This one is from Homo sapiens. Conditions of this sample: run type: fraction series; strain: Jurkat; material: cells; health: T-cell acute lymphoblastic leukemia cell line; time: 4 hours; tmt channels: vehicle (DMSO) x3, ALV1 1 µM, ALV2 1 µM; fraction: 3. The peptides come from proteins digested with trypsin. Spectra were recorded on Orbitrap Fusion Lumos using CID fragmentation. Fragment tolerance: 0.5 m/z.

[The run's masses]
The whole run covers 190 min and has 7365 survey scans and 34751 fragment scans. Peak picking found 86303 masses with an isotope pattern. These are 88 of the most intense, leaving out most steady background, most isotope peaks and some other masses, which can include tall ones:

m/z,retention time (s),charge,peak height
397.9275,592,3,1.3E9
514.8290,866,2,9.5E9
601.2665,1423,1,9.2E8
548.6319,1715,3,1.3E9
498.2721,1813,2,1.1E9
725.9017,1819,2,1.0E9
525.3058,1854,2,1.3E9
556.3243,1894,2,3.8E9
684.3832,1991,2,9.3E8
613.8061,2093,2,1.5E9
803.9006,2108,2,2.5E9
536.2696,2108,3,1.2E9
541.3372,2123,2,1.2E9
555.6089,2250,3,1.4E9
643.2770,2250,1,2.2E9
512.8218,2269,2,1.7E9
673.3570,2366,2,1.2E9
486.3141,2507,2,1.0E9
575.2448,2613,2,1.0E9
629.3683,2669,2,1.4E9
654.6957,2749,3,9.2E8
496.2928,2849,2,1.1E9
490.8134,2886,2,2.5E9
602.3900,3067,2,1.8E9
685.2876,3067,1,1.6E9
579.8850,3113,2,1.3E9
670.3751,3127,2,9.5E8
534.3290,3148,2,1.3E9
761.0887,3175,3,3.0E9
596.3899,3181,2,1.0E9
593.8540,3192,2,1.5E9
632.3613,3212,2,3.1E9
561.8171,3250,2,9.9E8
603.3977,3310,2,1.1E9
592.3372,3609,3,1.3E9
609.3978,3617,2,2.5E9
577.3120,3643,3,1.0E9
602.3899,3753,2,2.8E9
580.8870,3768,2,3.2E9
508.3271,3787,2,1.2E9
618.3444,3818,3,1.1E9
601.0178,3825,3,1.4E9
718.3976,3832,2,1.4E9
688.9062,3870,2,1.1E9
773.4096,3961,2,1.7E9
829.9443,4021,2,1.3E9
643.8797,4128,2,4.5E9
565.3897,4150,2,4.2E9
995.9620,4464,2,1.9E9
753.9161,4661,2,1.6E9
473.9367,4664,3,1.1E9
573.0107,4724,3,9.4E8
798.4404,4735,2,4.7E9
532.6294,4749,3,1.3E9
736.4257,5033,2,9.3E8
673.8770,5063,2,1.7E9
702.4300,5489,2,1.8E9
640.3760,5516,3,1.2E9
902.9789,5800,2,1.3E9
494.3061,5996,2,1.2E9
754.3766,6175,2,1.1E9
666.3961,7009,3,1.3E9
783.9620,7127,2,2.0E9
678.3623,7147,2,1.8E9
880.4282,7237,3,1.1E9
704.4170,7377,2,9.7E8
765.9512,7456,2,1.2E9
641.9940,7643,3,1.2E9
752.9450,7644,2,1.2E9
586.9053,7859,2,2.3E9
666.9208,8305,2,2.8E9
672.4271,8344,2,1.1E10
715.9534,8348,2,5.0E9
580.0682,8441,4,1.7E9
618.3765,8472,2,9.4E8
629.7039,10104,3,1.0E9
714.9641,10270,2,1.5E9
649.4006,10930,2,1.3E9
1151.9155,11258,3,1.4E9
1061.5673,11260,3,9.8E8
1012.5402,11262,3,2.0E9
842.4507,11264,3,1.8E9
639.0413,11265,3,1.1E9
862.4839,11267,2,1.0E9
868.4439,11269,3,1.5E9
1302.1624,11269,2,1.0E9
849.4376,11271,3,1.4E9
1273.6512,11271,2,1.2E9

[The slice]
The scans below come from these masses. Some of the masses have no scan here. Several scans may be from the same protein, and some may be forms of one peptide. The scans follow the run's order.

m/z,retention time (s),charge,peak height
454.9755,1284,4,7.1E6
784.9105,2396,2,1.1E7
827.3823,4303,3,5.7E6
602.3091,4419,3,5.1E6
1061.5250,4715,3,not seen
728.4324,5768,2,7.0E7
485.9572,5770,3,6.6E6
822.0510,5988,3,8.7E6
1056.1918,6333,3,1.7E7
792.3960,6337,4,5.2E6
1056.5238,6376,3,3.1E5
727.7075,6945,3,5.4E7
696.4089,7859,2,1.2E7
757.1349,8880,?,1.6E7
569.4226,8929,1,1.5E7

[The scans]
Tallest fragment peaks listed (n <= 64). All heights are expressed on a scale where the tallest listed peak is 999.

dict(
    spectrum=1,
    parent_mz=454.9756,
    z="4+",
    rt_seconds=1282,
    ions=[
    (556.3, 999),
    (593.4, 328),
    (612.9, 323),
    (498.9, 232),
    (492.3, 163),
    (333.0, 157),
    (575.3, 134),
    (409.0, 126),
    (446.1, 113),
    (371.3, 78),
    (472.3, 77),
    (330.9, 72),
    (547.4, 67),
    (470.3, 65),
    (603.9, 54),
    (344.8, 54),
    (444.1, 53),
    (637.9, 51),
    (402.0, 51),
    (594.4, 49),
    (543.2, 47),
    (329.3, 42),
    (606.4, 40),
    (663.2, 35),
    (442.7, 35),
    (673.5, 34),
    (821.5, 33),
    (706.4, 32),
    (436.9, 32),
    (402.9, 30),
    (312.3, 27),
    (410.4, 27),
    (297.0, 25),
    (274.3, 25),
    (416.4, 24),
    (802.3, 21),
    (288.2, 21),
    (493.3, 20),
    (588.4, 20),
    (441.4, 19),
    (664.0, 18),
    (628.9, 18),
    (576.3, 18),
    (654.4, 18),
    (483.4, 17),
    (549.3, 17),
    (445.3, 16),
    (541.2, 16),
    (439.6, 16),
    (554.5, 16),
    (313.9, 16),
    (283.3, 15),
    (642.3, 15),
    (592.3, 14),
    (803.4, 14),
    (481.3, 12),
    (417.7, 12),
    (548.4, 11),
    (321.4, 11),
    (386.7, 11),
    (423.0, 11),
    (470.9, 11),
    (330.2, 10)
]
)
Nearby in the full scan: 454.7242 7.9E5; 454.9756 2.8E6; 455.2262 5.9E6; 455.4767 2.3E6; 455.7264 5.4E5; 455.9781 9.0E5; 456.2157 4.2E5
Candidate: (tmt)-VYTLDGHC(cam)VAC(cam)HR
Confidence in the match: 99%
Protein: E3 ubiquitin-protein ligase TRIM32 (TRIM32, Q13049)
Interpreted peaks: 312.3 is y2+, 472.3 is y3+, 543.2 is y4+, 802.3 is y6+, 470.3 is y7++, 498.9 is y8++, 333.0 is y8+++, 556.3 is y9++, 612.9 is y10++, 409.0 is y10+++, 329.3 is b1+, 492.3 is b2+, 593.4 is b3+, 706.4 is b4+, 821.5 is b5+, 637.9 is b9++, 673.5 is b10++, 575.3 is b3-H2O+, 493.3 is b2+ 13C, 576.3 is b3-H2O+ 13C, 594.4 is b3+ 13C

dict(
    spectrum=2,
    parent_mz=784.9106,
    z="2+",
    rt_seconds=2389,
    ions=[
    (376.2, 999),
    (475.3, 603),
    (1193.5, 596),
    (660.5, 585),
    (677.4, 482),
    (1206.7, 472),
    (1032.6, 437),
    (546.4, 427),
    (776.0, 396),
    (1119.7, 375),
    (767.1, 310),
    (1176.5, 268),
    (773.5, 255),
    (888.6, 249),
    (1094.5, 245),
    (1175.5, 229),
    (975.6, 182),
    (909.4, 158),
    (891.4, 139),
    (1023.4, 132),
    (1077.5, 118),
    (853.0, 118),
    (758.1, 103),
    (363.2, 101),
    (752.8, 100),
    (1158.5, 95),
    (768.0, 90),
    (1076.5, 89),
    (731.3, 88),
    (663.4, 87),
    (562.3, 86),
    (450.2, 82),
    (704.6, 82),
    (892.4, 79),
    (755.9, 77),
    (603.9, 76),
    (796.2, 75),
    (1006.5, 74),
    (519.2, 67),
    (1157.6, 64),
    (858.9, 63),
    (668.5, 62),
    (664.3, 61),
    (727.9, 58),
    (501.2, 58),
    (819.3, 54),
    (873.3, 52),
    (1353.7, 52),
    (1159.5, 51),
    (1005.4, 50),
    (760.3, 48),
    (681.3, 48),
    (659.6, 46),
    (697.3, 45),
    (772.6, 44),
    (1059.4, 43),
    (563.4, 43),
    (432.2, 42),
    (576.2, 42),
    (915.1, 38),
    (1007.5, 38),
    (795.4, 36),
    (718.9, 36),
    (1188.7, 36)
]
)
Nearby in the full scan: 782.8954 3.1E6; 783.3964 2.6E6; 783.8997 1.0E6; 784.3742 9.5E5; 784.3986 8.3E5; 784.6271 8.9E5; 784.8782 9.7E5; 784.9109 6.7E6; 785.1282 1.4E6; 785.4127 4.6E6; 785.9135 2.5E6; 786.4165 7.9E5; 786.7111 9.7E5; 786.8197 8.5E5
Candidate: NTFSSGSDLNAVK(tmt)
Confidence in the match: 99%
Protein: Ethylmalonyl-CoA decarboxylase (ECHDC1, Q9NTX5)
Interpreted peaks: 376.2 is y1+, 475.3 is y2+, 546.4 is y3+, 660.5 is y4+, 773.5 is y5+, 888.6 is y6+, 975.6 is y7+, 1032.6 is y8+, 1119.7 is y9+, 1206.7 is y10+, 603.9 is y10++, 1353.7 is y11+, 677.4 is y11++, 727.9 is y12++, 363.2 is b3+, 450.2 is b4+, 681.3 is b7+, 796.2 is b8+, 909.4 is b9+, 1023.4 is b10+, 1094.5 is b11+, 1193.5 is b12+, 1188.7 is y10-H2O+, 432.2 is b4-H2O+, 519.2 is b5-H2O+, 576.2 is b6-H2O+, 663.4 is b7-H2O+, 891.4 is b9-H2O+, 1005.4 is b10-H2O+, 1006.5 is b10-NH3+, 1076.5 is b11-H2O+, 1077.5 is b11-NH3+, 1175.5 is b12-H2O+, 1176.5 is b12-NH3+, 776.0 is p-H2O++, 1007.5 is b10-NH3+ 13C

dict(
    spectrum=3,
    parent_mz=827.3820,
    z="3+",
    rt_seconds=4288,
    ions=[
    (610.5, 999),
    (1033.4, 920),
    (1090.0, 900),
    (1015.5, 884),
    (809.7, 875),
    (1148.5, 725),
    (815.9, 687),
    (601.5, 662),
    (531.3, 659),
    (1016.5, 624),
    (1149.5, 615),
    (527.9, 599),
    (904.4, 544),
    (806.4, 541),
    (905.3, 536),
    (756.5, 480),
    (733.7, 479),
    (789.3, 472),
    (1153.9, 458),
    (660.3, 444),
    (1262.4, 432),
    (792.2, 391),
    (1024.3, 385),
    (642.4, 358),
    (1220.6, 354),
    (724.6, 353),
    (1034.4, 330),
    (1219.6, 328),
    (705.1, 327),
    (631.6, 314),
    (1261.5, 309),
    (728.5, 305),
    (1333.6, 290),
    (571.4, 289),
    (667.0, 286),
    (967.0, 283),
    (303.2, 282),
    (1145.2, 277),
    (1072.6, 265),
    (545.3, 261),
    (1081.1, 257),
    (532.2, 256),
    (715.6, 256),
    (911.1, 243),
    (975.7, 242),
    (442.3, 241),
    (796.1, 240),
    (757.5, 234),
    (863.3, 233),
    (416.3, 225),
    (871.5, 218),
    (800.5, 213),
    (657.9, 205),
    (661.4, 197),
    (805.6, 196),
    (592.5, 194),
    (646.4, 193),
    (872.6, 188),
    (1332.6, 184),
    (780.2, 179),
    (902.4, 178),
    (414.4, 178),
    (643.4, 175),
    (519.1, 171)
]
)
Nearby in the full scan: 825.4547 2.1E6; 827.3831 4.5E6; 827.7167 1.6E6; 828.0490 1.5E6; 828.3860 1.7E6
Candidate: (tmt)-VLEANDGSGM(ox)LDEDEEDLQR
Confidence in the match: 99%
Protein: Ataxin-3 (ATXN3, P54252)
Interpreted peaks: 303.2 is y2+, 416.3 is y3+, 531.3 is y4+, 660.3 is y5+, 789.3 is y6+, 904.4 is y7+, 1033.4 is y8+, 1148.5 is y9+, 1261.5 is y10+, 631.6 is y10++, 705.1 is y11++, 733.7 is y12++, 805.6 is y14++, 863.3 is y15++, 442.3 is b2+, 571.4 is b3+, 642.4 is b4+, 756.5 is b5+, 871.5 is b6+, 1015.5 is b8+, 1072.6 is b9+, 1219.6 is b10+, 610.5 is b10++, 1332.6 is b11+, 667.0 is b11++, 724.6 is b12++, 975.7 is b16++, 1153.9 is b19++, 601.5 is b10-H2O++, 657.9 is b11-H2O++, 414.4 is a2+, 911.1 is b15++ or y16-H2O++, 532.2 is y4+ 13C, 643.4 is b4+ 13C, 661.4 is y5+ 13C, 757.5 is b5+ 13C, 1016.5 is b8+ 13C, 1034.4 is y8+ 13C, 1149.5 is y9+ 13C

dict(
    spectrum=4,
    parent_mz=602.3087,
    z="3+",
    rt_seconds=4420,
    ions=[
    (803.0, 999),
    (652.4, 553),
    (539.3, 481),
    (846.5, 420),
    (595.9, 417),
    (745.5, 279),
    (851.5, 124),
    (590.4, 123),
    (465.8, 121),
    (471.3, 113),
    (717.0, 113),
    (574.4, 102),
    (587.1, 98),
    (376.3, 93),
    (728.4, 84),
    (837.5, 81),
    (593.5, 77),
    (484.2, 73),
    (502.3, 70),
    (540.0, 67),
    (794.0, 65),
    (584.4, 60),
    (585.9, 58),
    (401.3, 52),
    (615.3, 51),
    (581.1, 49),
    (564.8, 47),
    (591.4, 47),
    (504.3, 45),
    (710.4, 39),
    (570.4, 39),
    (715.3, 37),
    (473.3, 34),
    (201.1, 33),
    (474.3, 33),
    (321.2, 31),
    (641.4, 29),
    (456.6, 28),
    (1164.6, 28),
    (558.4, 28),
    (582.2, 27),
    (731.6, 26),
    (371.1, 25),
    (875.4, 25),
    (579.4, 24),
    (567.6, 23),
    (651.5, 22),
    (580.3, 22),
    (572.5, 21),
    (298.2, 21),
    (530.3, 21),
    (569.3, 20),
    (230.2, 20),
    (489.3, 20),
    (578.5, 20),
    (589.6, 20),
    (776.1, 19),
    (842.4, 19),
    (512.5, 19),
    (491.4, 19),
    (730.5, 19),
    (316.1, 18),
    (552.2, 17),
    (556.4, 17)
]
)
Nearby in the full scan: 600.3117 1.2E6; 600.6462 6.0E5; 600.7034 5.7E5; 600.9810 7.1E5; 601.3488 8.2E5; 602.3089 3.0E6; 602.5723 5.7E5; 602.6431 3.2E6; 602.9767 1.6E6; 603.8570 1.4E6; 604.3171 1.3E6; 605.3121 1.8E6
Candidate: LSDGELLFEC(cam)AGHK(tmt)
Confidence in the match: 99%
Protein: Angio-associated migratory cell protein (AAMP, Q13685)
Interpreted peaks: 376.3 is y1+, 570.4 is y3+, 641.4 is y4+, 321.2 is y4++, 401.3 is y5++, 465.8 is y6++, 539.3 is y7++, 595.9 is y8++, 652.4 is y9++, 717.0 is y10++, 745.5 is y11++, 803.0 is y12++, 846.5 is y13++, 201.1 is b2+, 316.1 is b3+, 502.3 is b5+, 615.3 is b6+, 728.4 is b7+, 875.4 is b8+, 1164.6 is b10+, 715.3 is b13++, 587.1 is y8-H2O++, 837.5 is y13-H2O++, 298.2 is b3-H2O+, 484.2 is b5-H2O+, 710.4 is b7-H2O+

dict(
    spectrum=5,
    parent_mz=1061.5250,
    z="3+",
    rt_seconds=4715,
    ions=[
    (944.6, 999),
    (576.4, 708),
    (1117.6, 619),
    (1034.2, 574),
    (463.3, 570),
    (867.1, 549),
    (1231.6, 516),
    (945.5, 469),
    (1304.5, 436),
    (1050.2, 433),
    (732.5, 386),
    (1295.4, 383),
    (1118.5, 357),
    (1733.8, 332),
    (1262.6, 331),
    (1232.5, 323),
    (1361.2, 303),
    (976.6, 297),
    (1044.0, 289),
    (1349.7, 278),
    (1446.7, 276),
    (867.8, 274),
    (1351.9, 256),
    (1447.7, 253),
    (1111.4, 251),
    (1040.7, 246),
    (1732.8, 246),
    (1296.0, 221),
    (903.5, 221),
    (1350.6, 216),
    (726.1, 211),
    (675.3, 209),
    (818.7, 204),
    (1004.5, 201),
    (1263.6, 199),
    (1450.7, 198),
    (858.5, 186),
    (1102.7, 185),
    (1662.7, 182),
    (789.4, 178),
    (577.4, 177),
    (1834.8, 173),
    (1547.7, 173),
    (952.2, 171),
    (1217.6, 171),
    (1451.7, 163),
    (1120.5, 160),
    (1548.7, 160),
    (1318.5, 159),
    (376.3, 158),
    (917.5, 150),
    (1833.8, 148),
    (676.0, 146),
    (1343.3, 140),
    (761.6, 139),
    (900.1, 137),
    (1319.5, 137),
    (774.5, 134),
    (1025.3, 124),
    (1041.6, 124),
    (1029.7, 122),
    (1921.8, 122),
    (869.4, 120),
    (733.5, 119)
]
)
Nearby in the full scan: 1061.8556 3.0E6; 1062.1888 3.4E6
Candidate: (tmt)-VDSEENTLNSQTNATSGM(ox)NPDGVLSK(tmt)
Confidence in the match: 99%
Protein: Disks large-associated protein 5 (DLGAP5, Q15398)
Interpreted peaks: 376.3 is y1+, 463.3 is y2+, 576.4 is y3+, 732.5 is y5+, 944.6 is y7+, 1349.7 is y11+, 1450.7 is y12+, 726.1 is y12++, 761.6 is y13++, 818.7 is y14++, 869.4 is y15++, 976.6 is y17++, 789.4 is b5+, 903.5 is b6+, 1004.5 is b7+, 1117.6 is b8+, 1231.6 is b9+, 1318.5 is b10+, 1446.7 is b11+, 1547.7 is b12+, 774.5 is b12++, 1732.8 is b14+, 867.1 is b14++, 1833.8 is b15+, 917.5 is b15++, 1120.5 is b19++, 1304.5 is b23++, 952.2 is b16-H2O++, 1295.4 is b23-H2O++, 1351.9 is b24-H2O++, 675.3 is y11++ or y4+, 1262.6 is y10+ or y22++, 577.4 is y3+ 13C, 733.5 is y5+ 13C, 945.5 is y7+ 13C, 1118.5 is b8+ 13C, 1232.5 is b9+ 13C, 1319.5 is b10+ 13C, 1350.6 is y11+ 13C, 1447.7 is b11+ 13C, 1451.7 is y12+ 13C, 1548.7 is b12+ 13C, 1834.8 is b15+ 13C

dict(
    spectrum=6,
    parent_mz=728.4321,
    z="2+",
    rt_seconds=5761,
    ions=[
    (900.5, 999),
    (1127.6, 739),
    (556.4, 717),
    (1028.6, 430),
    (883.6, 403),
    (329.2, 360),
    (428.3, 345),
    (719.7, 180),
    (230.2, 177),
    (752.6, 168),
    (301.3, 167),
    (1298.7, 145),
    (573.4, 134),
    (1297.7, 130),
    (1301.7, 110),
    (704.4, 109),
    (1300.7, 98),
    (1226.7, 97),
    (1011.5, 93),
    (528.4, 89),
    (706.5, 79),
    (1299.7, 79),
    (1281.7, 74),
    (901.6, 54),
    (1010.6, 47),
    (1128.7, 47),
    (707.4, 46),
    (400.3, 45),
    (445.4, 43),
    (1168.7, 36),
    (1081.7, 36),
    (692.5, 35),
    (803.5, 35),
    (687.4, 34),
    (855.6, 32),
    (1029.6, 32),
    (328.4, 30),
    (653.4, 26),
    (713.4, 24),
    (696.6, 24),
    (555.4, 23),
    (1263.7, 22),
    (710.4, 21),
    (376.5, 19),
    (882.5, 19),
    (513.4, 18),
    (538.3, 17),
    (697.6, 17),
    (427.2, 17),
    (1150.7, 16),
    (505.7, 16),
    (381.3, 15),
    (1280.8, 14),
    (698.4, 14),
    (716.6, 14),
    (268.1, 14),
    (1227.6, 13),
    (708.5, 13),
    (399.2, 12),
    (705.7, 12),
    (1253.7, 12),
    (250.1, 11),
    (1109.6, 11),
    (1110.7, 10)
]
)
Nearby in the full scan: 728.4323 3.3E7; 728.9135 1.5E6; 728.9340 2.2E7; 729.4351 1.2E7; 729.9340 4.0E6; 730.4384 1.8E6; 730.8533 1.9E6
Candidate: (tmt)-VVQPVMPTSLR
Confidence in the match: 99%
Protein: Disks large-associated protein 5 (DLGAP5, Q15398)
Interpreted peaks: 573.4 is y5+, 704.4 is y6+, 803.5 is y7+, 900.5 is y8+, 1028.6 is y9+, 1127.6 is y10+, 329.2 is b1+, 428.3 is b2+, 556.4 is b3+, 653.4 is b4+, 752.6 is b5+, 883.6 is b6+, 1081.7 is b8+, 1168.7 is b9+, 1281.7 is b10+, 687.4 is y6-NH3+, 1010.6 is y9-H2O+, 1011.5 is y9-NH3+, 1109.6 is y10-H2O+, 1150.7 is b9-H2O+, 1263.7 is b10-H2O+, 301.3 is a1+, 400.3 is a2+, 528.4 is a3+, 855.6 is a6+, 719.7 is p-H2O++, 901.6 is y8+ 13C, 1029.6 is y9+ 13C, 1128.7 is y10+ 13C

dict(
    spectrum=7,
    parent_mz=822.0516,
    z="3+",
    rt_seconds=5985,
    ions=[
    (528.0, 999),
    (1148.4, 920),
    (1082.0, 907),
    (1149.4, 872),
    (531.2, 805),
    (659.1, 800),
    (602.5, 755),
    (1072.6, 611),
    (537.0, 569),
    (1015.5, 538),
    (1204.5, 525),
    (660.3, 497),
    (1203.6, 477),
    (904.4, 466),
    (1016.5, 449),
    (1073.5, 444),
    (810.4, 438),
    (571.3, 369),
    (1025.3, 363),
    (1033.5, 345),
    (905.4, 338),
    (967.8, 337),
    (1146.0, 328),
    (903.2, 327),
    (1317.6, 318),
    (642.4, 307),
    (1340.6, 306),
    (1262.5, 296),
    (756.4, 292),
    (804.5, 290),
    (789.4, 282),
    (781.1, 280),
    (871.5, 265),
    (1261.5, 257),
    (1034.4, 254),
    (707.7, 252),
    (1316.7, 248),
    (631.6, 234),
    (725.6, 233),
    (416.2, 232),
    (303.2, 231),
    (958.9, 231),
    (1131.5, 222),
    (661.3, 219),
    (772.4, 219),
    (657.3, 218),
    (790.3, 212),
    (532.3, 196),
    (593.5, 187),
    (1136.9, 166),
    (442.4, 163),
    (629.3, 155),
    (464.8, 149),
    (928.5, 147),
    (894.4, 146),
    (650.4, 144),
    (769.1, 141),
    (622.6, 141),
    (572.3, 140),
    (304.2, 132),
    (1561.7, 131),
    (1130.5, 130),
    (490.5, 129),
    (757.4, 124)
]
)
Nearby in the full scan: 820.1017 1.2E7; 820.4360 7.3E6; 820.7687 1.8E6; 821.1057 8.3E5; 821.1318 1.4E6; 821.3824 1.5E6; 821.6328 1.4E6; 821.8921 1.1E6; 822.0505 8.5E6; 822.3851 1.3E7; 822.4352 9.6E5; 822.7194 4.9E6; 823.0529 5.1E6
Against scan 3, the neutral mass is about 15.99 Da lighter. Recurring here: scan 3's y4+, y5+, y6+, y7+, y8+, y9+, y10+ and y10++. Moved by the same mass, divided by the ion's charge: that scan's b10+ to 1203.6, b10++ to 602.5, b11+ to 1316.7, b11++ to 659.1, b16++ to 967.8.
Candidate: (tmt)-VLEANDGSGMLDEDEEDLQR
Confidence in the match: 99%
Protein: Ataxin-3 (ATXN3, P54252)
Interpreted peaks: 303.2 is y2+, 416.2 is y3+, 531.2 is y4+, 660.3 is y5+, 789.4 is y6+, 904.4 is y7+, 1033.5 is y8+, 1148.4 is y9+, 1261.5 is y10+, 631.6 is y10++, 725.6 is y12++, 769.1 is y13++, 442.4 is b2+, 571.3 is b3+, 642.4 is b4+, 756.4 is b5+, 871.5 is b6+, 928.5 is b7+, 464.8 is b7++, 1015.5 is b8+, 1072.6 is b9+, 1203.6 is b10+, 602.5 is b10++, 1316.7 is b11+, 659.1 is b11++, 781.1 is b13++, 903.2 is b15++, 967.8 is b16++, 1025.3 is b17++, 1130.5 is y9-H2O+, 1131.5 is y9-NH3+, 593.5 is b10-H2O++, 894.4 is b15-H2O++ or b15-NH3++, 532.3 is y4+ 13C, 572.3 is b3+ 13C, 661.3 is y5+ 13C, 757.4 is b5+ 13C, 905.4 is y7+ 13C, 1034.4 is y8+ 13C, 1073.5 is b9+ 13C

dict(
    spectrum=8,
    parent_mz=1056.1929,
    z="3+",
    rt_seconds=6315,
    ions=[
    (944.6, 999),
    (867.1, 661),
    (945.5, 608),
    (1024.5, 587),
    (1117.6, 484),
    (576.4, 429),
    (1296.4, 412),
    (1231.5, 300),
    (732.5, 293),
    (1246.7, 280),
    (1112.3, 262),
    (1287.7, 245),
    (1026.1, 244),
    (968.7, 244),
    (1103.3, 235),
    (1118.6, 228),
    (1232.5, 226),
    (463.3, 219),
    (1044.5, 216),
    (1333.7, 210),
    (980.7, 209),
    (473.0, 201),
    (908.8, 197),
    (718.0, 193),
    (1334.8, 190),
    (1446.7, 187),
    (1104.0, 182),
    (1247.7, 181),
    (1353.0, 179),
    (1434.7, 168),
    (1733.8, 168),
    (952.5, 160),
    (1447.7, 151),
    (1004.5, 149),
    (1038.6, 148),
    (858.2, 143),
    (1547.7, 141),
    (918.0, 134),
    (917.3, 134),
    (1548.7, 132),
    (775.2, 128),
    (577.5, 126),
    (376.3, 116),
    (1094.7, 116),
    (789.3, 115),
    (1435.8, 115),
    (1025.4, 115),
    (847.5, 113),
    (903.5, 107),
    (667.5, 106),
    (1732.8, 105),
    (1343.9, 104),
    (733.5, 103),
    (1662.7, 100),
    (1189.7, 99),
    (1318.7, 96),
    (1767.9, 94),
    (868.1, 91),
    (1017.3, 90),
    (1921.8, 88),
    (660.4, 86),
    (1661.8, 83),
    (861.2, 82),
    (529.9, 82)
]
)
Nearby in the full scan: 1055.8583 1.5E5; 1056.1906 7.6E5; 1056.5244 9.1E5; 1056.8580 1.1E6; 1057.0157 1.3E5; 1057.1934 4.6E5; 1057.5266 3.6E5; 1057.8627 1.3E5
Compared with scan 5, the neutral mass is about 16.00 Da lighter. Shared peaks include that scan's b12+, b14+, b14++, y1+, y2+, y3+, y5+ and y7+. Moved by the same mass, divided by the ion's charge: that scan's b19++ to 1112.3, b23++ to 1296.4, y11+ to 1333.7, y12+ to 1434.7, y12++ to 718.0.
Candidate: (tmt)-VDSEENTLNSQTNATSGMNPDGVLSK(tmt)
Confidence in the match: 99%
Protein: Disks large-associated protein 5 (DLGAP5, Q15398)
Interpreted peaks: 376.3 is y1+, 463.3 is y2+, 576.4 is y3+, 732.5 is y5+, 847.5 is y6+, 944.6 is y7+, 473.0 is y7++, 529.9 is y8++, 1189.7 is y9+, 1246.7 is y10+, 1333.7 is y11+, 667.5 is y11++, 1434.7 is y12+, 718.0 is y12++, 861.2 is y15++, 968.7 is y17++, 660.4 is b4+, 789.3 is b5+, 903.5 is b6+, 1004.5 is b7+, 1117.6 is b8+, 1231.5 is b9+, 1446.7 is b11+, 1547.7 is b12+, 1661.8 is b13+, 1732.8 is b14+, 867.1 is b14++, 1112.3 is b19++, 1296.4 is b23++, 980.7 is b17-H2O++, 1343.9 is b24-H2O++, 1318.7 is b10+ or y23++, 577.5 is y3+ 13C, 733.5 is y5+ 13C, 945.5 is y7+ 13C, 1118.6 is b8+ 13C, 1232.5 is b9+ 13C, 1247.7 is y10+ 13C, 1334.8 is y11+ 13C, 1435.8 is y12+ 13C, 1447.7 is b11+ 13C, 1548.7 is b12+ 13C, 1662.7 is b13+ 13C

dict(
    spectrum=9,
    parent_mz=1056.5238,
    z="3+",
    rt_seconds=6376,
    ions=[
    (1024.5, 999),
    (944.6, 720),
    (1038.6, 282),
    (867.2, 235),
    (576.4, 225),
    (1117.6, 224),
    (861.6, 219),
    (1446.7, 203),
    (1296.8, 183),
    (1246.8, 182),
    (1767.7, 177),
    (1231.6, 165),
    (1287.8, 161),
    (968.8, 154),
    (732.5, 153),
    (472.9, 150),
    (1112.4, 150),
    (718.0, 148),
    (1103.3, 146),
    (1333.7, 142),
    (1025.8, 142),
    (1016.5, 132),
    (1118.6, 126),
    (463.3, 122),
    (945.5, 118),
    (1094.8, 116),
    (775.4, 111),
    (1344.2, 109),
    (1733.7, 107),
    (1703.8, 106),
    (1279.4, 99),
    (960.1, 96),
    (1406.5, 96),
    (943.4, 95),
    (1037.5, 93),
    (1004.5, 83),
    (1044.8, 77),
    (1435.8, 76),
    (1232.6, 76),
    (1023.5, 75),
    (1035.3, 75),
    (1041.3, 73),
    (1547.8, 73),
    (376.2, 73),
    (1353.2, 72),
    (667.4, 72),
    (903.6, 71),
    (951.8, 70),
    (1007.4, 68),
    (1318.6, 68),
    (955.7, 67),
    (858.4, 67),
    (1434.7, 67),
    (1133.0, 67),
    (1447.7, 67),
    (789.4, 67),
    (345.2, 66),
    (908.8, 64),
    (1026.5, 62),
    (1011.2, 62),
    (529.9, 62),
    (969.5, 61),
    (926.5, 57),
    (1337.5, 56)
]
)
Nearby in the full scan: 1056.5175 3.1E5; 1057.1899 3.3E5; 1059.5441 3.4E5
Relative to scan 8, this peptide measures about 0.99 Da heavier. Shared peaks include scan 8's y8++, y10+, y11+, y11++, y12+, y12++, y15++ and y17++.
Candidate: (tmt)-VDSEENTLNSQTN(deam)ATSGMNPDGVLSK(tmt)
Confidence in the match: 70%
Next best: (tmt)-VDSEENTLNSQ(deam)TNATSGMNPDGVLSK(tmt), 10%; (tmt)-VDSEENTLNSQTNATSGMNPDGVLSK(tmt) selected as M+1, 5%; (tmt)-VDSEENTLN(deam)SQTNATSGMNPDGVLSK(tmt), 5%
Protein: Disks large-associated protein 5 (DLGAP5, Q15398)
Interpreted peaks, assuming the first: 376.2 is y1+, 463.3 is y2+, 576.4 is y3+, 732.5 is y5+, 944.6 is y7+, 472.9 is y7++, 529.9 is y8++, 1246.8 is y10+, 1333.7 is y11+, 667.4 is y11++, 1434.7 is y12+, 718.0 is y12++, 861.6 is y15++, 968.8 is y17++, 1025.8 is y18++, 1133.0 is y20++, 789.4 is b5+, 903.6 is b6+, 1004.5 is b7+, 1117.6 is b8+, 1231.6 is b9+, 1318.6 is b10+, 1446.7 is b11+, 1547.8 is b12+, 1733.7 is b14+, 1112.4 is b19++, 1296.8 is b23++, 1353.2 is b24++, 926.5 is y7-H2O+, 1703.8 is y15-H2O+, 960.1 is y17-H2O++, 858.4 is b14-H2O++, 1287.8 is b23-H2O++, 1344.2 is b24-H2O++, 945.5 is y7+ 13C, 1118.6 is b8+ 13C, 1232.6 is b9+ 13C, 1447.7 is b11+ 13C

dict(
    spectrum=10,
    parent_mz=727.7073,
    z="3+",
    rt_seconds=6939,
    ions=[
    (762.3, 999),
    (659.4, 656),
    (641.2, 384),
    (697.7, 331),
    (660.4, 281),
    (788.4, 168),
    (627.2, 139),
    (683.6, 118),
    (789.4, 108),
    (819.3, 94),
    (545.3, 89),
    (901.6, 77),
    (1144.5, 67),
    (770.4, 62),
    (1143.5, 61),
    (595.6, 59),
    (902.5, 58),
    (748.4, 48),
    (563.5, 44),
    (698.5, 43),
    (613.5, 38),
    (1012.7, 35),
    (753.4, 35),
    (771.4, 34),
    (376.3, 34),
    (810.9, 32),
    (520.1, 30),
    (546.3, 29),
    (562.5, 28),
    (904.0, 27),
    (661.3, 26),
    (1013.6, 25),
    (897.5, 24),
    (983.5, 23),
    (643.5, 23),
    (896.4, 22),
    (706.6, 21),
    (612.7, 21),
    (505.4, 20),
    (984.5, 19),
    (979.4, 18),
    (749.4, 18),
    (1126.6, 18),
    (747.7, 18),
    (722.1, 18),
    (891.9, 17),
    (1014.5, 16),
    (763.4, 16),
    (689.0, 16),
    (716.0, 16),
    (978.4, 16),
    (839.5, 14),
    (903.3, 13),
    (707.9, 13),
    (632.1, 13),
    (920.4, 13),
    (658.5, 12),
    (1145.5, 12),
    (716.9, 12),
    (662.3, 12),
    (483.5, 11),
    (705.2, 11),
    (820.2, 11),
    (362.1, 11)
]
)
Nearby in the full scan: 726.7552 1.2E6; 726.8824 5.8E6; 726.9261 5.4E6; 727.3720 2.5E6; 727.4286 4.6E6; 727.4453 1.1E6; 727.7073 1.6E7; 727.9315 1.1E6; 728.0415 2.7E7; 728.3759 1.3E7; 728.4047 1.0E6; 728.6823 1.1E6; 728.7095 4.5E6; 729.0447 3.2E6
Candidate: (tmt)-LSDFGFSC(cam)HLEPGEK(tmt)
Confidence in the match: 99%
Protein: Phosphorylase b kinase gamma catalytic chain, liver/testis isoform (PHKG2, P15735)
Interpreted peaks: 376.3 is y1+, 505.4 is y2+, 562.5 is y3+, 659.4 is y4+, 788.4 is y5+, 901.6 is y6+, 643.5 is y9++, 819.3 is y12++, 545.3 is b3+, 896.4 is b6+, 983.5 is b7+, 1143.5 is b8+, 641.2 is b9++, 697.7 is b10++, 762.3 is b11++, 770.4 is y5-H2O+, 546.3 is b3+ 13C, 660.4 is y4+ 13C, 789.4 is y5+ 13C

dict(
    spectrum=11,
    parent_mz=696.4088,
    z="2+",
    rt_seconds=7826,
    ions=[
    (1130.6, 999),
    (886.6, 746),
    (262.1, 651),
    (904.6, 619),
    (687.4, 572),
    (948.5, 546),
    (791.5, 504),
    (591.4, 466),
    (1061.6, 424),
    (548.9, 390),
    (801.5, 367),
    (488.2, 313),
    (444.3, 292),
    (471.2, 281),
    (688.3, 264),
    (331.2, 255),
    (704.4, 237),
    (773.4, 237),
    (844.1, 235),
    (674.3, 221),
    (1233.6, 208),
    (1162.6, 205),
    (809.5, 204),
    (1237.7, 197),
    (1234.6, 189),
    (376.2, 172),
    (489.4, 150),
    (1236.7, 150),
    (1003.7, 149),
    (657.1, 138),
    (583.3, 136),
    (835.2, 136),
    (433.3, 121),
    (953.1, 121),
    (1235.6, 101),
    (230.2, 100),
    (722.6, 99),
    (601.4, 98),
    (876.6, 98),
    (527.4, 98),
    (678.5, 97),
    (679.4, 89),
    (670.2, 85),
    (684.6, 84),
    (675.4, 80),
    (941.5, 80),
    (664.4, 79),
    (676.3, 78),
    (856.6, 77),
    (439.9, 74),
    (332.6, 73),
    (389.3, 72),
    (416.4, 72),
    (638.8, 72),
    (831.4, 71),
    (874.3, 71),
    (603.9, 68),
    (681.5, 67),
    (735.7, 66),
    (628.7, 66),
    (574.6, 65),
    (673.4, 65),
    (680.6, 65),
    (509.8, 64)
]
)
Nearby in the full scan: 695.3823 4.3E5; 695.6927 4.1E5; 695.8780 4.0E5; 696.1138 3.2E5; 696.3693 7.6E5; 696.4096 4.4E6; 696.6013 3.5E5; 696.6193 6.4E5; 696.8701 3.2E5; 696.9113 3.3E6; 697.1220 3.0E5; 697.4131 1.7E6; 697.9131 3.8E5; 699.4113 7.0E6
Candidate: (tmt)-TLFLSIPESR
Confidence in the match: 99%
Protein: Disks large-associated protein 5 (DLGAP5, Q15398)
Interpreted peaks: 262.1 is y2+, 488.2 is y4+, 601.4 is y5+, 688.3 is y6+, 801.5 is y7+, 948.5 is y8+, 1061.6 is y9+, 331.2 is b1+, 444.3 is b2+, 591.4 is b3+, 704.4 is b4+, 791.5 is b5+, 904.6 is b6+, 1130.6 is b8+, 471.2 is y4-NH3+, 583.3 is y5-H2O+, 773.4 is b5-H2O+, 886.6 is b6-H2O+, 416.4 is a2+, 687.4 is p-H2O++

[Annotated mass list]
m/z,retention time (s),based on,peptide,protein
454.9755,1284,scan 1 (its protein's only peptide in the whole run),(tmt)-VYTLDGHC(cam)VAC(cam)HR,TRIM32 (rests on one peptide)
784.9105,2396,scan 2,NTFSSGSDLNAVK(tmt),ECHDC1
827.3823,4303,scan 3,(tmt)-VLEANDGSGM(ox)LDEDEEDLQR,ATXN3
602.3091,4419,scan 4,LSDGELLFEC(cam)AGHK(tmt),AAMP
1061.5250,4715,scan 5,(tmt)-VDSEENTLNSQTNATSGM(ox)NPDGVLSK(tmt),DLGAP5
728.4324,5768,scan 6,(tmt)-VVQPVMPTSLR,DLGAP5
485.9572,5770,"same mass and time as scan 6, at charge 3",(tmt)-VVQPVMPTSLR,DLGAP5
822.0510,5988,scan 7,(tmt)-VLEANDGSGMLDEDEEDLQR,ATXN3
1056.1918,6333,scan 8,(tmt)-VDSEENTLNSQTNATSGMNPDGVLSK(tmt),DLGAP5
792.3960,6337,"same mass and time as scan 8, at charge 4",(tmt)-VDSEENTLNSQTNATSGMNPDGVLSK(tmt),DLGAP5
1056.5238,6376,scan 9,(tmt)-VDSEENTLNSQTN(deam)ATSGMNPDGVLSK(tmt) (modification uncertain),DLGAP5
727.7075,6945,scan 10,(tmt)-LSDFGFSC(cam)HLEPGEK(tmt),PHKG2
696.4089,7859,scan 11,(tmt)-TLFLSIPESR,DLGAP5
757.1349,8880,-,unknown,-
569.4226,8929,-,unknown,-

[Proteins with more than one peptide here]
- Scans 5, 6, 8, 9 and 11: 3 peptides of Disks large-associated protein 5 (DLGAP5, Q15398). These scans cover residues 194-204, 264-289 and 679-688 of its 846 residues.